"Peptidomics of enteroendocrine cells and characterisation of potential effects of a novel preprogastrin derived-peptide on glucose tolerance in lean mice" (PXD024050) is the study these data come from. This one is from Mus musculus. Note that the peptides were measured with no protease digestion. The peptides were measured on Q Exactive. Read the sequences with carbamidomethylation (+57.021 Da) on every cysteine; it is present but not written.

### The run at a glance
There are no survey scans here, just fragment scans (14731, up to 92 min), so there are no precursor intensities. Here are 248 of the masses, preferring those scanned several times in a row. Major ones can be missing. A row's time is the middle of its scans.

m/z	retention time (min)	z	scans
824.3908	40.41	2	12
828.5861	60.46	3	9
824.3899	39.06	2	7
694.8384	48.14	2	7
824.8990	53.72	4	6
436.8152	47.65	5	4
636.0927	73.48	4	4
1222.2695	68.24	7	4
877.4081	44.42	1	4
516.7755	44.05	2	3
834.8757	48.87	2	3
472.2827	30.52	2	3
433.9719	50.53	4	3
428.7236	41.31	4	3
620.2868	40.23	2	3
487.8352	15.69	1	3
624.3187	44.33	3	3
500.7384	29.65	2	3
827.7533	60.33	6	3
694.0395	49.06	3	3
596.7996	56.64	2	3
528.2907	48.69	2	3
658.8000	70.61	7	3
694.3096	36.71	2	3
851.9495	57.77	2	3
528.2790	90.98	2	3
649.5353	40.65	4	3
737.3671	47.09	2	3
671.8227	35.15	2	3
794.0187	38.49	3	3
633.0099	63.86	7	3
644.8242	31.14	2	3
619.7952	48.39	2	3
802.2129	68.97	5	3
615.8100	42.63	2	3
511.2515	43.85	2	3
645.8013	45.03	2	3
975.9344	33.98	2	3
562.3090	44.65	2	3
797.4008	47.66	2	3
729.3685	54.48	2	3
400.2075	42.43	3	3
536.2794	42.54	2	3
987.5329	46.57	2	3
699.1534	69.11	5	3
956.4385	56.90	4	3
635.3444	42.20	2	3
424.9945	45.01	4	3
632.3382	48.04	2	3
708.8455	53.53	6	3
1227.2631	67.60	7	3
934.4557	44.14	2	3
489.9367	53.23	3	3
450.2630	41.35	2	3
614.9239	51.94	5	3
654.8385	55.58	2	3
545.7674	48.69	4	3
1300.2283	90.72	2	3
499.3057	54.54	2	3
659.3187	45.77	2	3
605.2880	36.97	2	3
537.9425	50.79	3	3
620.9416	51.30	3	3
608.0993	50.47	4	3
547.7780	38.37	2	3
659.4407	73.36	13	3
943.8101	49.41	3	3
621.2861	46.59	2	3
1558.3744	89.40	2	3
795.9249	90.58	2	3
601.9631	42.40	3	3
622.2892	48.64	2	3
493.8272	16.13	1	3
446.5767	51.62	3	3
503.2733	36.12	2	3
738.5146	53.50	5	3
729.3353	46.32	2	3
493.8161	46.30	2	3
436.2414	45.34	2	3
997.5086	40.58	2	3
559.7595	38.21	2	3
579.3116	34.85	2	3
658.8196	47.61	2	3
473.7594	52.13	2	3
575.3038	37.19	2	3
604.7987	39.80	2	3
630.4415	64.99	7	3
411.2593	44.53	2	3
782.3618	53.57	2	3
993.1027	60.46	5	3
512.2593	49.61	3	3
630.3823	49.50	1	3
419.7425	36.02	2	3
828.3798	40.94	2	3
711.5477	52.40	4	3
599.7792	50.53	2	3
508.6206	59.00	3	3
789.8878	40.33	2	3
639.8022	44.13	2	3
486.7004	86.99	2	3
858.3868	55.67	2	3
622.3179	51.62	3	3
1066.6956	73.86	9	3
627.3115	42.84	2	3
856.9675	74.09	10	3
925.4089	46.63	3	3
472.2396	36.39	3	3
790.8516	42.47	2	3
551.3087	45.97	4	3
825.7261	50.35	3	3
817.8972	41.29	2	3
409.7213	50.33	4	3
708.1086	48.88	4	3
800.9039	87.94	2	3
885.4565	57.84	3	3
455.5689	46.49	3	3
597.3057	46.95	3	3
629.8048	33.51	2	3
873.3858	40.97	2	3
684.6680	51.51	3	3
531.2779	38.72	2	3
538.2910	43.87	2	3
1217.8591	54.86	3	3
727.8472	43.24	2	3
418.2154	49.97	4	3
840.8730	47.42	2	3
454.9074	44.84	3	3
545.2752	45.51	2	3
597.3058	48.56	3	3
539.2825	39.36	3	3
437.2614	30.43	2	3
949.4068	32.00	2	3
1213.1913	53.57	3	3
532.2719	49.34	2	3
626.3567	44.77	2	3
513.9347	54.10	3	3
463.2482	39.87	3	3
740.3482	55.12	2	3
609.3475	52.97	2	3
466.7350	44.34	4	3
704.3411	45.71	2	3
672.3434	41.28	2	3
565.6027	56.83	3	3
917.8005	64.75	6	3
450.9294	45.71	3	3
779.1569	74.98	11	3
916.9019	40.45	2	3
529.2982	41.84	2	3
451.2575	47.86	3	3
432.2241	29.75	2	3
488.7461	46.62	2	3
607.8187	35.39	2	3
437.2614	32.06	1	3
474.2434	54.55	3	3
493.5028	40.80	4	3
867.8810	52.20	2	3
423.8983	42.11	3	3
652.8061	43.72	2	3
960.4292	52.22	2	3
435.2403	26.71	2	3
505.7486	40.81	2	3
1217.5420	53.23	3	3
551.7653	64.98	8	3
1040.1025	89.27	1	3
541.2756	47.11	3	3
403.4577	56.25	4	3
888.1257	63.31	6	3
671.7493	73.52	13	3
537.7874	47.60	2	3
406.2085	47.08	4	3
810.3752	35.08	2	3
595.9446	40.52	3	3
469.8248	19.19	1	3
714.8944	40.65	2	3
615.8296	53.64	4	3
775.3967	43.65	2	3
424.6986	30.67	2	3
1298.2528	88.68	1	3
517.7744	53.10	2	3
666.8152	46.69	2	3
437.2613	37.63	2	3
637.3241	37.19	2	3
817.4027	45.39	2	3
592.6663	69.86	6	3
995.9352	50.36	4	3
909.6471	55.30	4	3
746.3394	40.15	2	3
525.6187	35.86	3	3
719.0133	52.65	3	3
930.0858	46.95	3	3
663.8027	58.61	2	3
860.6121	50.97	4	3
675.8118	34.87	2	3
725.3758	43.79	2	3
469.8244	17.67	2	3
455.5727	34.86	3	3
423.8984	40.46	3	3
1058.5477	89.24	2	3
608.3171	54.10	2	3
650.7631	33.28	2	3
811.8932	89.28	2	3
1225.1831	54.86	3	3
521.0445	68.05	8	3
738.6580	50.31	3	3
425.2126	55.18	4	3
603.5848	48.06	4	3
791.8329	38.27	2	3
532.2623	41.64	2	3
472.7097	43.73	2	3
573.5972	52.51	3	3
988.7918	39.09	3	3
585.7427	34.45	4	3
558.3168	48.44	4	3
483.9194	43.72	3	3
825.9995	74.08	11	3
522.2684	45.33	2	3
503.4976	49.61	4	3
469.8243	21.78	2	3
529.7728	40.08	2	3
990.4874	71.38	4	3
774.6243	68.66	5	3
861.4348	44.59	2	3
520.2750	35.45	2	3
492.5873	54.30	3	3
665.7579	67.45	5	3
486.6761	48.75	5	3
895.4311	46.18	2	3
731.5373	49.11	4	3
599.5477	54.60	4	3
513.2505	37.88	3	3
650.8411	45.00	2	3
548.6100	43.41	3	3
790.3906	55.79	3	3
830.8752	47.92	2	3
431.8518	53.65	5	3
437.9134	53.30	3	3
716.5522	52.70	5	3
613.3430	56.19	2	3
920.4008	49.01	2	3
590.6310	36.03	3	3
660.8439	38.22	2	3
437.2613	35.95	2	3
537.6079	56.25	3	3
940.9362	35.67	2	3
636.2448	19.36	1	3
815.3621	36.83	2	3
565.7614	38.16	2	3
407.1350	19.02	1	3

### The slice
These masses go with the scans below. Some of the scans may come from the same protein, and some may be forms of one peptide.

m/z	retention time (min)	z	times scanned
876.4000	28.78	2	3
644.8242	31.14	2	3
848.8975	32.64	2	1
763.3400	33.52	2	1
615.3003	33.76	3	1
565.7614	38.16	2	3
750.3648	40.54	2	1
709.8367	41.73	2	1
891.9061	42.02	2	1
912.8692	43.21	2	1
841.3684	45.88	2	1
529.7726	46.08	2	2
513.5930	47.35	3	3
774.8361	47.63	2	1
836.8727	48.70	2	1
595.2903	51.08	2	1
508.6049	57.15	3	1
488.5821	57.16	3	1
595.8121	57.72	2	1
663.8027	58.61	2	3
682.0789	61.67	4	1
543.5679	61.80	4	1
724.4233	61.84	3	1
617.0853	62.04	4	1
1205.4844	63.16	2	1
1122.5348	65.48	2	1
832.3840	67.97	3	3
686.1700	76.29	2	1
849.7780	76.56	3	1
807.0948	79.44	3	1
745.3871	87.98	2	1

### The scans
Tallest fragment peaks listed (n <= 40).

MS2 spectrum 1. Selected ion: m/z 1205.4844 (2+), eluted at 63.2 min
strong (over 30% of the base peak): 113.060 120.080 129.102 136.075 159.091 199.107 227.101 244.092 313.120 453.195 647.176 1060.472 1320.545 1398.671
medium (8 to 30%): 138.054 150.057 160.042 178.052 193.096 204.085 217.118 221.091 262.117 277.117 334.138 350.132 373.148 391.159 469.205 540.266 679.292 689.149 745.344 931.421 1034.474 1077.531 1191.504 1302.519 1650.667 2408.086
Proposed sequence: TKDQNGTWEMESNENFEGYM (0.90)
Source protein: Retinol-binding protein 2 (Rbp2, Q08652)
What each peak is: immonium F (120.080), immonium Y (136.075), y1 (150.057), immonium W (159.091), y2 (313.120), int FEG (334.138), int EGY (350.132), int ENF-H2O (373.148), int ENF (391.159), b7 (745.344), b8 (931.421), b9 (1060.472), b10 (1191.504), b11 (1320.545), b14 (1650.667)

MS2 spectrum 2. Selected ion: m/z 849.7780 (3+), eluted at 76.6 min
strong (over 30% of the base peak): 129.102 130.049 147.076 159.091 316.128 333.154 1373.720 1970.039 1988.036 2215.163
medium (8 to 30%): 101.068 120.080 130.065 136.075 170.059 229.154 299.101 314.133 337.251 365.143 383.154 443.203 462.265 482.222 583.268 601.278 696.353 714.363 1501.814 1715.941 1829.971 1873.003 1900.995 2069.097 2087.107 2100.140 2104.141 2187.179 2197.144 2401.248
Proposed sequence: DPTSVTLKPMEIRTFLASVQWQ (0.90)
Source protein: Lysosomal alpha-mannosidase (Man2b1, O09159)
What each peak is: immonium F (120.080), y1-NH3 (130.049), y1 (147.076), immonium W (159.091), b3 (314.133), y2-NH3 (316.128), y2 (333.154), b4-H2O (383.154), y3-H2O (443.203), b5-H2O (482.222), b6-H2O (583.268), b6 (601.278), b7-H2O (696.353), b7 (714.363), b16 (1829.971), a17 (1873.003), b17 (1900.995), b18-H2O (1970.039), b18 (1988.036), b19-H2O (2069.097), b19 (2087.107), a20 (2187.179), b20-H2O (2197.144), b20 (2215.163), b21 (2401.248)

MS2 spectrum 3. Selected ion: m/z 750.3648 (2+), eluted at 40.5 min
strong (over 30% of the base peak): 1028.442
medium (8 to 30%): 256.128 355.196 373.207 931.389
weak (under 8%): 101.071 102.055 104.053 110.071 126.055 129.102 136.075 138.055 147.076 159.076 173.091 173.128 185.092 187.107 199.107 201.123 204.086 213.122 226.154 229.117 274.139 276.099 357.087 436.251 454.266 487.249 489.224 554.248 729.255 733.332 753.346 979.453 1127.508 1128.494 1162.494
Proposed sequence: TATVVPPSGREEPC (0.90)
Source protein: Filamin-A (Flna, Q8BTM8)
What each peak is: immonium E (102.055), b2 (173.091), int TV-CO (173.128), int PS (185.092), int TV (201.123), b3-H2O (256.128), b3 (274.139), y2 (276.099), b4-H2O (355.196), b4 (373.207), b5-H2O (454.266), y8 (931.389), y9 (1028.442), y10 (1127.508)

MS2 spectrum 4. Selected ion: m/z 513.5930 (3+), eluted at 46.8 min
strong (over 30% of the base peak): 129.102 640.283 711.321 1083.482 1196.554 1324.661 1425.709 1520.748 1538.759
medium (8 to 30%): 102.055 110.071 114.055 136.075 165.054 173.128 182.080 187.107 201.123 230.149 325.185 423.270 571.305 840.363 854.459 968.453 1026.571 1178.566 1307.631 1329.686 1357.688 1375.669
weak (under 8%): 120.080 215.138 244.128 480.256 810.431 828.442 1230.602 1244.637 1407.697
Proposed sequence: [Acetyl]-ATKIDKEACRAAY (0.99)
Source protein: Coactosin-like protein (Cotl1, Q9CQI6)
What each peak is: immonium E (102.055), b1 (114.055), immonium Y (136.075), y1 (182.080), a2 (187.107), int TK (230.149), int DK (244.128), b3-H2O (325.185), y4 (480.256), b5 (571.305), y5 (640.283), y6 (711.321), b7-H2O (810.431), b7 (828.442), y7 (840.363), y8 (968.453), y9 (1083.482), y10-H2O (1178.566), y11-NH3 (1307.631), y11 (1324.661), a12 (1329.686), b12 (1357.688), y12-H2O (1407.697), y12 (1425.709), precursor (1538.759)

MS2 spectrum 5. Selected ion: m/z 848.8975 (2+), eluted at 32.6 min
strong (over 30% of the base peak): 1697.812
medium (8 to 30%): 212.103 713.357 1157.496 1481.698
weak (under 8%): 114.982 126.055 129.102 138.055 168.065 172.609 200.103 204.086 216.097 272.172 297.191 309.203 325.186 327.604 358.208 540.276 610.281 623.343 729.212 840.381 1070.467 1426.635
Proposed sequence: TNPNLSGQGDPGSNPNK (0.90)
Source protein: Heterogeneous nuclear ribonucleoprotein L (Hnrnpl, Q8R081)
What each peak is: y1-H2O (129.102), b2 (216.097), int PNL (325.186), y3 (358.208), b5 (540.276), b6-NH3 (610.281), y7 (713.357), precursor-NH3++ (840.381), y11 (1070.467), y12 (1157.496), y15 (1481.698)

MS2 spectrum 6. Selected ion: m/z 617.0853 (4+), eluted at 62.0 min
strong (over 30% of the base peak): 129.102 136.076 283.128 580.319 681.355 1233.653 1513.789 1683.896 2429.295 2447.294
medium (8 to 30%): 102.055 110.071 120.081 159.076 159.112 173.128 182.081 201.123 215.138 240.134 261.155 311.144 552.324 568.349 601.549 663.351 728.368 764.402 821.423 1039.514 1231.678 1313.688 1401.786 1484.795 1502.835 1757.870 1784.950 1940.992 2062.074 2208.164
Proposed sequence: ASVKGHTTGLSLNNERLYKLTY (0.90)
Source protein: Microsomal triglyceride transfer protein large subunit (Mttp, O08601)
What each peak is: immonium E (102.055), immonium H (110.071), immonium Y (136.076), b2 (159.076), int LS-CO (173.128), y1 (182.081), int LS (201.123), int LT (215.138), b3-H2O (240.134), y2 (283.128), a6 (552.324), b6 (580.319), b7-H2O (663.351), b8-H2O (764.402), b9-H2O (821.423), y10 (1313.688), y12 (1513.789), y14 (1683.896), y15 (1784.950), y18-H2O (2062.074), y19 (2208.164)

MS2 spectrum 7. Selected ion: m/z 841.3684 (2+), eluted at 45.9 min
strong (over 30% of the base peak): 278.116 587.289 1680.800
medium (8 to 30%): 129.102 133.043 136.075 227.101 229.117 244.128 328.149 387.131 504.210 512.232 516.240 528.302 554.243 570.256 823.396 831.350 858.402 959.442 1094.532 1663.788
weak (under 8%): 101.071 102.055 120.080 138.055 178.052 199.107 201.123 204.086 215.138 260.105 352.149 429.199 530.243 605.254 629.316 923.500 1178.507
Proposed sequence: IDSDYEKPETPECV (0.90)
Source protein: Bifunctional 3'-phosphoadenosine 5'-phosphosulfate synthase 2 (Papss2, O88428)
What each peak is: immonium E (102.055), immonium C(cam) (133.043), immonium Y (136.075), a2 (201.123), b2 (229.117), y2-H2O (260.105), y2 (278.116), int PET (328.149), int PEC (387.131), y4 (504.210), int PETPE (554.243), y5 (605.254), y7 (831.350), y8 (959.442), b10 (1178.507)

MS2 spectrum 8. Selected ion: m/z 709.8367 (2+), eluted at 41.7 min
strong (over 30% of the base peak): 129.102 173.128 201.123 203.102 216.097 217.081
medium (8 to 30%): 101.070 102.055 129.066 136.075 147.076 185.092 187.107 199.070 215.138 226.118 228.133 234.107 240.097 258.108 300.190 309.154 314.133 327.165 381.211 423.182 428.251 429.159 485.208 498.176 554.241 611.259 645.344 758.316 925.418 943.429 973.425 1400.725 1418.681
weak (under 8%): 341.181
Proposed sequence: TVVQPTDDSLEQS (0.90)
Source protein: FERM domain-containing protein 8 (Frmd8, Q3UFK8)
What each peak is: immonium Q (101.070), immonium E (102.055), a2 (173.128), b2 (201.123), y2-H2O (216.097), y2-NH3 (217.081), y2 (234.107), b3 (300.190), int QPT-H2O (309.154), int PTD (314.133), int QPT (327.165), b4 (428.251), int PTDD (429.159), b9-H2O (925.418), b9 (943.429)

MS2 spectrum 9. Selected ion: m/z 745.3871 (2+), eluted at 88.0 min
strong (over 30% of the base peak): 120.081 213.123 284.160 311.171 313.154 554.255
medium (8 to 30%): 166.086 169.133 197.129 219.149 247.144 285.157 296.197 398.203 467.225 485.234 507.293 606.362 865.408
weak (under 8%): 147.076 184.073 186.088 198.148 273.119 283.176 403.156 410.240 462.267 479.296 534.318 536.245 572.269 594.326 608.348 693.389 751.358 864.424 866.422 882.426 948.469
Proposed sequence: [Acetyl]-AVANSSPVNPVVFF (0.99)
Source protein: Peptidyl-prolyl cis-trans isomerase H (Ppih, Q9D868)
What each peak is: immonium F (120.081), y1 (166.086), int PV-CO (169.133), int AN (186.088), int PV (197.129), b2 (213.123), int VF-CO (219.149), int VF (247.144), int ANS (273.119), b3 (284.160), int VAN (285.157), int PVV (296.197), int PVN (311.171), y2 (313.154), b4 (398.203), int VNPV (410.240), b5-H2O (467.225), b5 (485.234), int PVNPV (507.293), b6-H2O (554.255), b6 (572.269), int PVNPVV (606.362), y5 (608.348), b8-NH3 (751.358), b9-H2O (864.424), b9-NH3 (865.408), b9 (882.426)

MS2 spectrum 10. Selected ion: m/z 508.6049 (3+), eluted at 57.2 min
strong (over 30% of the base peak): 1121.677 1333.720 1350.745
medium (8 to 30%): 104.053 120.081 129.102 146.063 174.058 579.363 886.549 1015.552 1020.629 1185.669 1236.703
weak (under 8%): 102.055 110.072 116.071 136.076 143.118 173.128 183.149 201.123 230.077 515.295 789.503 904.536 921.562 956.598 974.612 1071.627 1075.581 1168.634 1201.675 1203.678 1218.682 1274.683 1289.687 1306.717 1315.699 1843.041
Proposed sequence: [Acetyl]-MNDTVTIRTRKF (0.70); else [Acetyl]-MNDTVTLRTRKF (0.20)
These differ only by I and L, which have the same mass.
Source protein: Small ribosomal subunit protein eS24 (Rps24, P62849)
What each peak is, assuming the first: immonium M (104.053), immonium F (120.081), a1 (146.063), int TV-CO (173.128), b1 (174.058), int TV (201.123), int ND (230.077), y7-NH3 (904.536), y7 (921.562), y8 (1020.629), y9 (1121.677), y10-H2O (1218.682), y10 (1236.703), y11-NH3 (1333.720), y11 (1350.745)

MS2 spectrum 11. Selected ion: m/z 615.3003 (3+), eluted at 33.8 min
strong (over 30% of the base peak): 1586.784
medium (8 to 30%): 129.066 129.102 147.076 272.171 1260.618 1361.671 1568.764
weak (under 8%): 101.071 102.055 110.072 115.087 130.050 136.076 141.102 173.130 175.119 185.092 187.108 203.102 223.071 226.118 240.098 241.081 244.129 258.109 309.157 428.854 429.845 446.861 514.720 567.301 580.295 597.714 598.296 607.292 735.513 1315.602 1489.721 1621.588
Proposed sequence: EQPQTTGGSQATTREPR (0.90)
Source protein: Ladinin-1 (Lad1, P57016)
What each peak is: immonium Q (101.071), a1 (102.055), y1 (175.119), int TT-H2O (185.092), int TT (203.102), int QP (226.118), b2-H2O (240.098), b2-NH3 (241.081), b2 (258.109), y2 (272.171), y11++ (580.295), y12 (1260.618), y13 (1361.671), y14 (1489.721), y15-H2O (1568.764), y15 (1586.784)

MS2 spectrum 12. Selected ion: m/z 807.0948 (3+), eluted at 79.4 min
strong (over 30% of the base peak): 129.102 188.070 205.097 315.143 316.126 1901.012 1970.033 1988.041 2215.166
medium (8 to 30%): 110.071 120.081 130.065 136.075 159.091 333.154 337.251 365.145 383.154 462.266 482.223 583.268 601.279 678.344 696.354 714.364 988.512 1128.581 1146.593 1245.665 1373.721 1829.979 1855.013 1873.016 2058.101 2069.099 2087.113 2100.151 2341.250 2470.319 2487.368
Against scan 2, this peptide measures about 128.05 Da lighter. Shared peaks include that scan's b6, b7, b16, b17, b18, b19 and b20.
Proposed sequence: DPTSVTLKPMEIRTFLASVQW (0.90)
Source protein: Lysosomal alpha-mannosidase (Man2b1, O09159)
What each peak is: immonium F (120.081), immonium W (159.091), y1 (205.097), y2-H2O (315.143), y2-NH3 (316.126), y2 (333.154), b4-H2O (383.154), b5-H2O (482.223), b6-H2O (583.268), b6 (601.279), b7-H2O (696.354), b7 (714.364), b16 (1829.979), a17 (1873.016), b17 (1901.012), b18-H2O (1970.033), b18 (1988.041), b19-H2O (2069.099), b19 (2087.113), b20 (2215.166)

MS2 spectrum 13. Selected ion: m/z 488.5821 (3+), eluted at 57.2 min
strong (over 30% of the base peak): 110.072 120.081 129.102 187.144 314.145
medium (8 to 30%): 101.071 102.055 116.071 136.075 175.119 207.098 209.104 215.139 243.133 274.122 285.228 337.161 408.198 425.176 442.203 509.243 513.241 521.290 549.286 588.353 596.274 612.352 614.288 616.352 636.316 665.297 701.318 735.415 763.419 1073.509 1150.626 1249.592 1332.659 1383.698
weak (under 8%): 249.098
Proposed sequence: TLKLCFSTAQHAS (0.99)
Source protein: Heterogeneous nuclear ribonucleoprotein L (Hnrnpl, Q8R081)
What each peak is: immonium Q (101.071), immonium H (110.072), immonium F (120.081), a2 (187.144), int HA (209.104), b2 (215.139), int LC (274.122), y3 (314.145), int AQH (337.161), int AQHA (408.198), y4-NH3 (425.176), y4 (442.203), y5 (513.241), int KLCF (549.286), a5 (588.353), y6-H2O (596.274), y6 (614.288), b5 (616.352), y7 (701.318), b6 (763.419), y11 (1249.592)

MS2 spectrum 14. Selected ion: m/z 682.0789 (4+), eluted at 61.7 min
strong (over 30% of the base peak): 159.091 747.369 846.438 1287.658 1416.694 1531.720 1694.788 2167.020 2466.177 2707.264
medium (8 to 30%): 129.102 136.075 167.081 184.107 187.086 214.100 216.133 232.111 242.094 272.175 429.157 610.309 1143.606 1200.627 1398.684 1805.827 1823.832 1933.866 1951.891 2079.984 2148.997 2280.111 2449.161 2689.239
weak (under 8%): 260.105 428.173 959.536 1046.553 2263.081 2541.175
Proposed sequence: QMWISKQEYDESGPSIVHRKCF (0.99)
Source protein: Actin, cytoplasmic 1 (Actb, P60710) (or a close relative)
What each peak is: immonium Y (136.075), immonium W (159.091), int SK (216.133), a2 (232.111), b2-H2O (242.094), b2 (260.105), b3-H2O (428.173), b3-NH3 (429.157), y4 (610.309), y5 (747.369), y6 (846.438), y8 (1046.553), y9 (1143.606), y10 (1200.627), y11 (1287.658), y12-H2O (1398.684), y12 (1416.694), y13 (1531.720), y14 (1694.788), y15-H2O (1805.827), y15 (1823.832), y16-H2O (1933.866), y16 (1951.891), y17 (2079.984), y18-H2O (2148.997), y18 (2167.020), y19-NH3 (2263.081), y19 (2280.111), y20-NH3 (2449.161), y20 (2466.177)

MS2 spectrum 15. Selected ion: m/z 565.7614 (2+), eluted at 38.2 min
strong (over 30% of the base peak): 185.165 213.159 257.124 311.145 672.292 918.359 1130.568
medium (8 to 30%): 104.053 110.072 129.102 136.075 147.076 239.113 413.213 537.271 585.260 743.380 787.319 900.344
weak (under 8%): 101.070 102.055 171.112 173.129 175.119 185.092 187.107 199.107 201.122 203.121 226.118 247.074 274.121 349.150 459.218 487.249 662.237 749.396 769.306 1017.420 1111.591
Proposed sequence: IVMDSGDGVTH (0.99)
Source protein: Actin, cytoplasmic 1 (Actb, P60710) (or a close relative)
What each peak is: immonium M (104.053), immonium H (110.072), int VT-CO (173.129), a2 (185.165), int VT (201.122), b2 (213.159), y2-H2O (239.113), int MD (247.074), y2 (257.124), y4 (413.213), y6 (585.260), y7 (672.292), y8-H2O (769.306), y8 (787.319), y9-H2O (900.344), y9 (918.359), y10 (1017.420)

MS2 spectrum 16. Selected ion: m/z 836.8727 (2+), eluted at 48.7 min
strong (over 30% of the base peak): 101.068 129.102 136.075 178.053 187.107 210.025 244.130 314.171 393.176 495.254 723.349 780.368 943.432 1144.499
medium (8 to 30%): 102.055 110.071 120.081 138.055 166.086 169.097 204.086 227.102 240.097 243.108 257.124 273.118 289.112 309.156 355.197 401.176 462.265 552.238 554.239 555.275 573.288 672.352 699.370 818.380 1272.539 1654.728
Proposed sequence: SGQQQSNYGPMKGGSF (0.99)
Source protein: Heterogeneous nuclear ribonucleoprotein A3 (Hnrnpa3, Q8BG05)
What each peak is: immonium F (120.081), immonium Y (136.075), y1 (166.086), b3 (273.118), b4 (401.176), y5 (495.254), y7 (723.349), y8 (780.368), y9 (943.432), y11 (1144.499)

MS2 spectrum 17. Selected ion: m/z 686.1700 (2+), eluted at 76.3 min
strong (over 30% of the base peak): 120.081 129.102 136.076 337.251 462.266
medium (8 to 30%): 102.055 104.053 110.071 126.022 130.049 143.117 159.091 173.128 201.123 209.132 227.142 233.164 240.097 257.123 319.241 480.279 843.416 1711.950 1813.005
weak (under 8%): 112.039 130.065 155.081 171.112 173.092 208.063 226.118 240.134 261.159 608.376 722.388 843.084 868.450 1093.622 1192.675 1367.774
Proposed sequence: unassigned

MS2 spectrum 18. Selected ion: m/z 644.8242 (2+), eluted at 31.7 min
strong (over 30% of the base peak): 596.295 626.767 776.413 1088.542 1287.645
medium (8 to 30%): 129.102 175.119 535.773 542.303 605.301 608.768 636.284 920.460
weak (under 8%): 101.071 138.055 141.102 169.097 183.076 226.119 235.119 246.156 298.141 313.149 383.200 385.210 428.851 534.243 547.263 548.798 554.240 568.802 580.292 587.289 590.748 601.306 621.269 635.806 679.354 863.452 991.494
Proposed sequence: [Acetyl]-SAPAGSPHPAAGAR (0.99)
Source protein: SEC24 homolog B, COPII coat complex component (Sec24b, Q80ZX0)
What each peak is: y1 (175.119), b2-H2O (183.076), int PAG (226.119), y2 (246.156), b3 (298.141), int PAGS (313.149), y12-H2O++ (535.773), y6 (542.303), int PAGSPH (547.263), y13++ (580.292), precursor-H2O++ (635.806), y7 (679.354), y8 (776.413), y9 (863.452), y10 (920.460), y11 (991.494), y12 (1088.542)

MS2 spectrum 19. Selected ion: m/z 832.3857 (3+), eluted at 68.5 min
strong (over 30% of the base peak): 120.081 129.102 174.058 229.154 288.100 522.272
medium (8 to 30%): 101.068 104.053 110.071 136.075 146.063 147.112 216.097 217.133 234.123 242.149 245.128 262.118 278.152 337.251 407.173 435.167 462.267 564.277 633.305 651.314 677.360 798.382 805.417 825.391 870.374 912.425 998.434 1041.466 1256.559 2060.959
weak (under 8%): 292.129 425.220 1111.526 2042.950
Proposed sequence: [Acetyl]-MNFSGKYQLQSQENFEPFMK (0.99)
Source protein: Fatty acid-binding protein, liver (Fabp1, P12710)
What each peak is: immonium M (104.053), immonium F (120.081), y1-H2O (129.102), immonium Y (136.075), a1 (146.063), y1 (147.112), b1 (174.058), int QS (216.097), int PF-CO (217.133), int NF-CO (234.123), int QL (242.149), int PF (245.128), int NF (262.118), y2 (278.152), b2 (288.100), int YQ (292.129), a3 (407.173), y3 (425.220), b3 (435.167), y4 (522.272), y5-H2O (633.305), y5 (651.314), y6 (798.382), b7 (870.374), y7 (912.425), b8 (998.434), y8 (1041.466), b9 (1111.526), y10 (1256.559), y17-H2O (2042.950), y17 (2060.959)

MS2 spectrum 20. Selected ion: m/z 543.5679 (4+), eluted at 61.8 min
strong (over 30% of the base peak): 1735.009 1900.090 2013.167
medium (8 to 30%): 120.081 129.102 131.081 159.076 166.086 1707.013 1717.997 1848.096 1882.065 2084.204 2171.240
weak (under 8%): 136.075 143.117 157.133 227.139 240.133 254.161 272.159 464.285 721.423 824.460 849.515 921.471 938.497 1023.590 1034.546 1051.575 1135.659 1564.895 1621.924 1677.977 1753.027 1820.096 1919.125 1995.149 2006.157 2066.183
Proposed sequence: SALPRWKQQNIKKEKGLF (0.90)
Source protein: Villin-1 (Vil1, Q62468)
What each peak is: immonium F (120.081), a2 (131.081), b2 (159.076), y1 (166.086), int PR (254.161), b3 (272.159), y4 (464.285), y6 (721.423), y7 (849.515), y15-H2O (1882.065), y15 (1900.090), y16-H2O (1995.149), b17 (2006.157), y16 (2013.167), y17-H2O (2066.183), y17 (2084.204), precursor (2171.240)

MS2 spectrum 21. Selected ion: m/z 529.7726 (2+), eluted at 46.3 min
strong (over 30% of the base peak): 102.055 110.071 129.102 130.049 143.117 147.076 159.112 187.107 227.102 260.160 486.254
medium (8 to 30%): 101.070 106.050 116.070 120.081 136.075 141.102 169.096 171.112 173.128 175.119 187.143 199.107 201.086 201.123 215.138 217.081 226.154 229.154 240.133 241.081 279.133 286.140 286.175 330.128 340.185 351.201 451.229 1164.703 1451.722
Proposed sequence: unknown

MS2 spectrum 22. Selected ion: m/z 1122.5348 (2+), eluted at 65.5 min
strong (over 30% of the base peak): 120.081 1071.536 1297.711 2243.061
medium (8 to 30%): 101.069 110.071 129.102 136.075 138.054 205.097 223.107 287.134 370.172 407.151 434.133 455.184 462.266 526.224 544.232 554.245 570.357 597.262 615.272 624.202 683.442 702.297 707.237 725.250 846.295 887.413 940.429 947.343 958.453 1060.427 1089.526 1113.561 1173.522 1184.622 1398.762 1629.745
Proposed sequence: ASQADAASGKAILITGCDSGFGF (0.99)
Source protein: D-beta-hydroxybutyrate dehydrogenase, mitochondrial (Bdh1, Q80XN0)
What each peak is: immonium Q (101.069), immonium F (120.081), y2-H2O (205.097), y2 (223.107), b3 (287.134), y3 (370.172), int DSGF (407.151), int TGCD (434.133), b5-H2O (455.184), b6-H2O (526.224), b6 (544.232), b7-H2O (597.262), b7 (615.272), b8 (702.297), y8 (846.295), b10 (887.413), b11-H2O (940.429), y9 (947.343), b11 (958.453), y10 (1060.427), b12 (1071.536), y11 (1173.522), b13 (1184.622), b14 (1297.711), b15 (1398.762)

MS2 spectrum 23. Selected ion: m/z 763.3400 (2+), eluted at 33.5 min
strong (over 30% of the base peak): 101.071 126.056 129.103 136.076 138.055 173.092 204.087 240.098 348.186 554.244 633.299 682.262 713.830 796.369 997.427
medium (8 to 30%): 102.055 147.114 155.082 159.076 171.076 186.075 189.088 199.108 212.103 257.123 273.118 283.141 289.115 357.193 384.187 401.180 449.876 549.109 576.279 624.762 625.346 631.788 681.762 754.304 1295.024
Against scan 16, the neutral mass is about 147.07 Da lighter. Shared peaks include that scan's b3 and b4. Moved by the same mass: scan 16's y5 to 348.186 (y4 here), y7 to 576.279 (y6 here), y8 to 633.299 (y7 here), y9 to 796.369 (y8 here).
Proposed sequence: SGQQQSNYGPMKGGS (0.99)
Source protein: Heterogeneous nuclear ribonucleoprotein A3 (Hnrnpa3, Q8BG05)
What each peak is: immonium Q (101.071), immonium Y (136.076), b3 (273.118), y4 (348.186), int PMK (357.193), b4 (401.180), y11-H2O++ (554.244), y6 (576.279), y7 (633.299), y8 (796.369)

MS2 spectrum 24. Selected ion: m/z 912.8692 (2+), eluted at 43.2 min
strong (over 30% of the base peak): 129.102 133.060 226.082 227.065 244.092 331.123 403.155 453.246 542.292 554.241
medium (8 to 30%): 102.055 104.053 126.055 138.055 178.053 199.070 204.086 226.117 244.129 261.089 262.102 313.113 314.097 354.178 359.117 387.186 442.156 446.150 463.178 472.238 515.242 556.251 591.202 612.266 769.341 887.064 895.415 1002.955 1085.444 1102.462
Proposed sequence: [Acetyl]-TKDQNGTWEMESNEN (0.90)
Source protein: Retinol-binding protein 2 (Rbp2, Q08652)
What each peak is: immonium E (102.055), immonium M (104.053), y1 (133.060), y2-H2O (244.092), y2 (262.102), int ESN-H2O (313.113), int ESN (331.123), y3-NH3 (359.117), b3 (387.186), y4-NH3 (446.150), y4 (463.178), b4 (515.242), b5-NH3 (612.266), b7-H2O (769.341), b9-NH3 (1085.444), b9 (1102.462)

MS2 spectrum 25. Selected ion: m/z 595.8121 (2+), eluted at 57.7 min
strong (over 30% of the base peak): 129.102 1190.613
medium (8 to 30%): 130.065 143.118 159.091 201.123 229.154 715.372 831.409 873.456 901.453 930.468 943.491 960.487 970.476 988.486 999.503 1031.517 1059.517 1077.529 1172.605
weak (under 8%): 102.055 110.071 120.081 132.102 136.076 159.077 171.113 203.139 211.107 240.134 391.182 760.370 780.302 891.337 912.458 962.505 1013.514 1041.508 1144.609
Proposed sequence: [Acetyl]-SVSRKDWSAL (0.99)
Source protein: Ladinin-1 (Lad1, P57016)
What each peak is: a1 (102.055), y1 (132.102), immonium W (159.091), a2 (201.123), y2 (203.139), b2-H2O (211.107), b6 (715.372), a7 (873.456), b7 (901.453), a8 (960.487), y8 (962.505), b8-H2O (970.476), b8 (988.486), b9-H2O (1041.508), b9 (1059.517), precursor (1190.613)

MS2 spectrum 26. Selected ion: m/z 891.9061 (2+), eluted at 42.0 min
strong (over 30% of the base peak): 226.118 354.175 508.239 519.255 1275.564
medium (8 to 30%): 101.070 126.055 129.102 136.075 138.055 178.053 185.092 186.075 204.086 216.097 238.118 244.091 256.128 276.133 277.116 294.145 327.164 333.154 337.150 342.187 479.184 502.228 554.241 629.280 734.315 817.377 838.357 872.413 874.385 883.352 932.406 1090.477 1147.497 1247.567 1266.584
Proposed sequence: RGQPGSAYDGTGQPSAAY (0.90)
Source protein: RNA-binding protein 14 (Rbm14, Q8C2Q3)
What each peak is: immonium Q (101.070), immonium Y (136.075), int GSA (216.097), int PSA-H2O (238.118), int PSA (256.128), int PSAA (327.164), b3 (342.187), y5 (508.239), b13-H2O++ (629.280), b8 (817.377), b9 (932.406), b11 (1090.477), b12 (1147.497), a13 (1247.567), b13 (1275.564)

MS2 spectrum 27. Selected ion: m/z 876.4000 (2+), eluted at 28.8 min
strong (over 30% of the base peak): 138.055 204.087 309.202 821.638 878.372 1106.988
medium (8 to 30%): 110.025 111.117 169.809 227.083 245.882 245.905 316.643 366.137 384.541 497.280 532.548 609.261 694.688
Proposed sequence: FCLDSAPSHKLSDSST (0.60)
Source protein: Calmin (Clmn, Q8C5W0), if the peptide is right
What each peak is: y6 (609.261), b8 (878.372)

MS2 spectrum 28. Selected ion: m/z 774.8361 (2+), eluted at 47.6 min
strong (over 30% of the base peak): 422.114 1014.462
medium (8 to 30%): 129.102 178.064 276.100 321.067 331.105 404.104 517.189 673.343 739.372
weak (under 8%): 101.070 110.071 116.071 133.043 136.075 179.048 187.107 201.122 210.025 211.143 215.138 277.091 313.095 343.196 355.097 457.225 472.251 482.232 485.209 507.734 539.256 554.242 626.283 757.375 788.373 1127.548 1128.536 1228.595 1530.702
Proposed sequence: CCTLPEDQRLPC (0.99)
Source protein: Albumin (Alb, P07724)
What each peak is: immonium Q (101.070), a1 (133.043), y1 (179.048), int LP (211.143), int TL (215.138), y2 (276.100), b2 (321.067), b3-H2O (404.104), b3 (422.114), y8++ (507.734), b4-H2O (517.189), int PEDQR (626.283), y5 (673.343), int PEDQRL (739.372), y6 (788.373), y8 (1014.462), y9 (1127.548), y10 (1228.595)

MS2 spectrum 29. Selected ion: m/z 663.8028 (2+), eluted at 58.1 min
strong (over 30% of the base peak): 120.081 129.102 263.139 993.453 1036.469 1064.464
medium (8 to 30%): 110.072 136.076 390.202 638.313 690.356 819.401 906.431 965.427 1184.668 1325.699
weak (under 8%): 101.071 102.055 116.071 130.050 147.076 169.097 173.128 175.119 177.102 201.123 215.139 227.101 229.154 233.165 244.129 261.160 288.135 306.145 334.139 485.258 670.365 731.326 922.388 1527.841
Proposed sequence: [Acetyl]-SGFSSEERAAPF (0.99)
Source protein: Inorganic pyrophosphatase (Ppa1, Q9D819)
What each peak is: a1 (102.055), immonium F (120.081), b1 (130.050), int AP (169.097), y2 (263.139), a3 (306.145), b3 (334.139), y6 (690.356), y7 (819.401), y8 (906.431), b8 (922.388), y9 (993.453), a10 (1036.469), b10 (1064.464)

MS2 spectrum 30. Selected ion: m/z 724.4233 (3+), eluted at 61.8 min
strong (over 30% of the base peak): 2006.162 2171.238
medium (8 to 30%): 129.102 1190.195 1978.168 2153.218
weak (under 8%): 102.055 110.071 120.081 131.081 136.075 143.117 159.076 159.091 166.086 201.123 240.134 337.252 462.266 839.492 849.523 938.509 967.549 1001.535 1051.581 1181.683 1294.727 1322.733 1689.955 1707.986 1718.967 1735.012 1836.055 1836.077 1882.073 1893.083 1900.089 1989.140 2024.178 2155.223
Same neutral mass as scan 20, at another charge and at about the same time. The peaks in common include scan 20's b2, b17, y1, y7 and y15.
Proposed sequence: SALPRWKQQNIKKEKGLF (0.99)
Source protein: Villin-1 (Vil1, Q62468)
What each peak is: immonium E (102.055), immonium F (120.081), a2 (131.081), b2 (159.076), immonium W (159.091), y1 (166.086), b7 (839.492), y7 (849.523), b8 (967.549), b11 (1322.733), b14-H2O (1689.955), b14 (1707.986), b15 (1836.055), y15-H2O (1882.073), b16 (1893.083), y15 (1900.089), a17 (1978.168), b17-NH3 (1989.140), b17 (2006.162), precursor (2171.238)

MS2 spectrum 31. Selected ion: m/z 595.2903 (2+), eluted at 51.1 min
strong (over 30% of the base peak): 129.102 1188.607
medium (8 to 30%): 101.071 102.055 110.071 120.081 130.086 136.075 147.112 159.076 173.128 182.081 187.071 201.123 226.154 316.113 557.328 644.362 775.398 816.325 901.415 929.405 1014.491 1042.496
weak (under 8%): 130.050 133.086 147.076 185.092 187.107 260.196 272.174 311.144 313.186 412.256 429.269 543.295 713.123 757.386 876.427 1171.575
Proposed sequence: ADEVMSPKVDV (0.99)
Source protein: Villin-1 (Vil1, Q62468)
What each peak is: immonium E (102.055), a2 (159.076), b2 (187.071), b3 (316.113), y5 (557.328), y6 (644.362), y7-H2O (757.386), y7 (775.398)

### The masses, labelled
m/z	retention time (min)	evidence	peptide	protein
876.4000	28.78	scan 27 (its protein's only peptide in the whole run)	FCLDSAPSHKLSDSST (uncertain)	Clmn, if the peptide is right (rests on one peptide)
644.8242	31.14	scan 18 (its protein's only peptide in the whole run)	[Acetyl]-SAPAGSPHPAAGAR	Sec24b (rests on one peptide)
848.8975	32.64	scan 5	TNPNLSGQGDPGSNPNK	Hnrnpl
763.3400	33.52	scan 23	SGQQQSNYGPMKGGS	Hnrnpa3
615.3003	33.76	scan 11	EQPQTTGGSQATTREPR	Lad1
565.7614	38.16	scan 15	IVMDSGDGVTH	Actb (or a close relative)
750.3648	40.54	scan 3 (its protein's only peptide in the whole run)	TATVVPPSGREEPC	Flna (rests on one peptide)
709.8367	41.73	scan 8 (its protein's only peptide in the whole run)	TVVQPTDDSLEQS	Frmd8 (rests on one peptide)
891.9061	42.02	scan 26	RGQPGSAYDGTGQPSAAY	Rbm14
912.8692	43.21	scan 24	[Acetyl]-TKDQNGTWEMESNEN	Rbp2
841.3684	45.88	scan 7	IDSDYEKPETPECV	Papss2
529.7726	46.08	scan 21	unlabelled	-
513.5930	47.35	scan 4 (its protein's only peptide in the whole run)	[Acetyl]-ATKIDKEACRAAY	Cotl1 (rests on one peptide)
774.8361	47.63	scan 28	CCTLPEDQRLPC	Alb
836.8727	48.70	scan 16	SGQQQSNYGPMKGGSF	Hnrnpa3
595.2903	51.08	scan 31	ADEVMSPKVDV	Vil1
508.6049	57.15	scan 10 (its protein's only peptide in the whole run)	[Acetyl]-MNDTVTIRTRKF (I or L uncertain)	Rps24 (rests on one peptide)
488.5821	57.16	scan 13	TLKLCFSTAQHAS	Hnrnpl
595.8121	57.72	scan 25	[Acetyl]-SVSRKDWSAL	Lad1
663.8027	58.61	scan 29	[Acetyl]-SGFSSEERAAPF	Ppa1
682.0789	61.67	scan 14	QMWISKQEYDESGPSIVHRKCF	Actb (or a close relative)
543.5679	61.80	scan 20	SALPRWKQQNIKKEKGLF	Vil1
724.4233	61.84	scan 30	SALPRWKQQNIKKEKGLF	Vil1
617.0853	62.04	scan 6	ASVKGHTTGLSLNNERLYKLTY	Mttp
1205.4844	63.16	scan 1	TKDQNGTWEMESNENFEGYM	Rbp2
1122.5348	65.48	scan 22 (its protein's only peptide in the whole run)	ASQADAASGKAILITGCDSGFGF	Bdh1 (rests on one peptide)
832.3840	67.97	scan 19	[Acetyl]-MNFSGKYQLQSQENFEPFMK	Fabp1
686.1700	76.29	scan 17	unlabelled	-
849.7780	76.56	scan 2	DPTSVTLKPMEIRTFLASVQWQ	Man2b1
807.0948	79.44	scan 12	DPTSVTLKPMEIRTFLASVQW	Man2b1
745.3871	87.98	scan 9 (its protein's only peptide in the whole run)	[Acetyl]-AVANSSPVNPVVFF	Ppih (rests on one peptide)

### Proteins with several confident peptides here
- Scans 1 and 24: 2 peptides of Retinol-binding protein 2 (Rbp2, Q08652). These scans cover residues 2-21 of its 134 residues.
- Scans 2 and 12: 2 peptides of Lysosomal alpha-mannosidase (Man2b1, O09159). These scans cover residues 987-1008 of its 1013 residues.
- Scans 5 and 13: 2 peptides of Heterogeneous nuclear ribonucleoprotein L (Hnrnpl, Q8R081). These scans cover residues 283-299 and 574-586 of its 586 residues.
- Scans 11 and 25: 2 peptides of Ladinin-1 (Lad1, P57016). These scans cover residues 2-11 and 304-320 of its 528 residues.
- Scans 14 and 15: 2 peptides of Actin, cytoplasmic 1 (Actb, P60710). These scans cover residues 151-161 and 354-375 of its 375 residues. Each could also come from a close relative.
- Scans 16 and 23: 2 peptides of Heterogeneous nuclear ribonucleoprotein A3 (Hnrnpa3, Q8BG05). These scans cover residues 337-352 of its 379 residues.
- Scans 20, 30 and 31: 2 peptides of Villin-1 (Vil1, Q62468). These scans cover residues 742-752 and 810-827 of its 827 residues.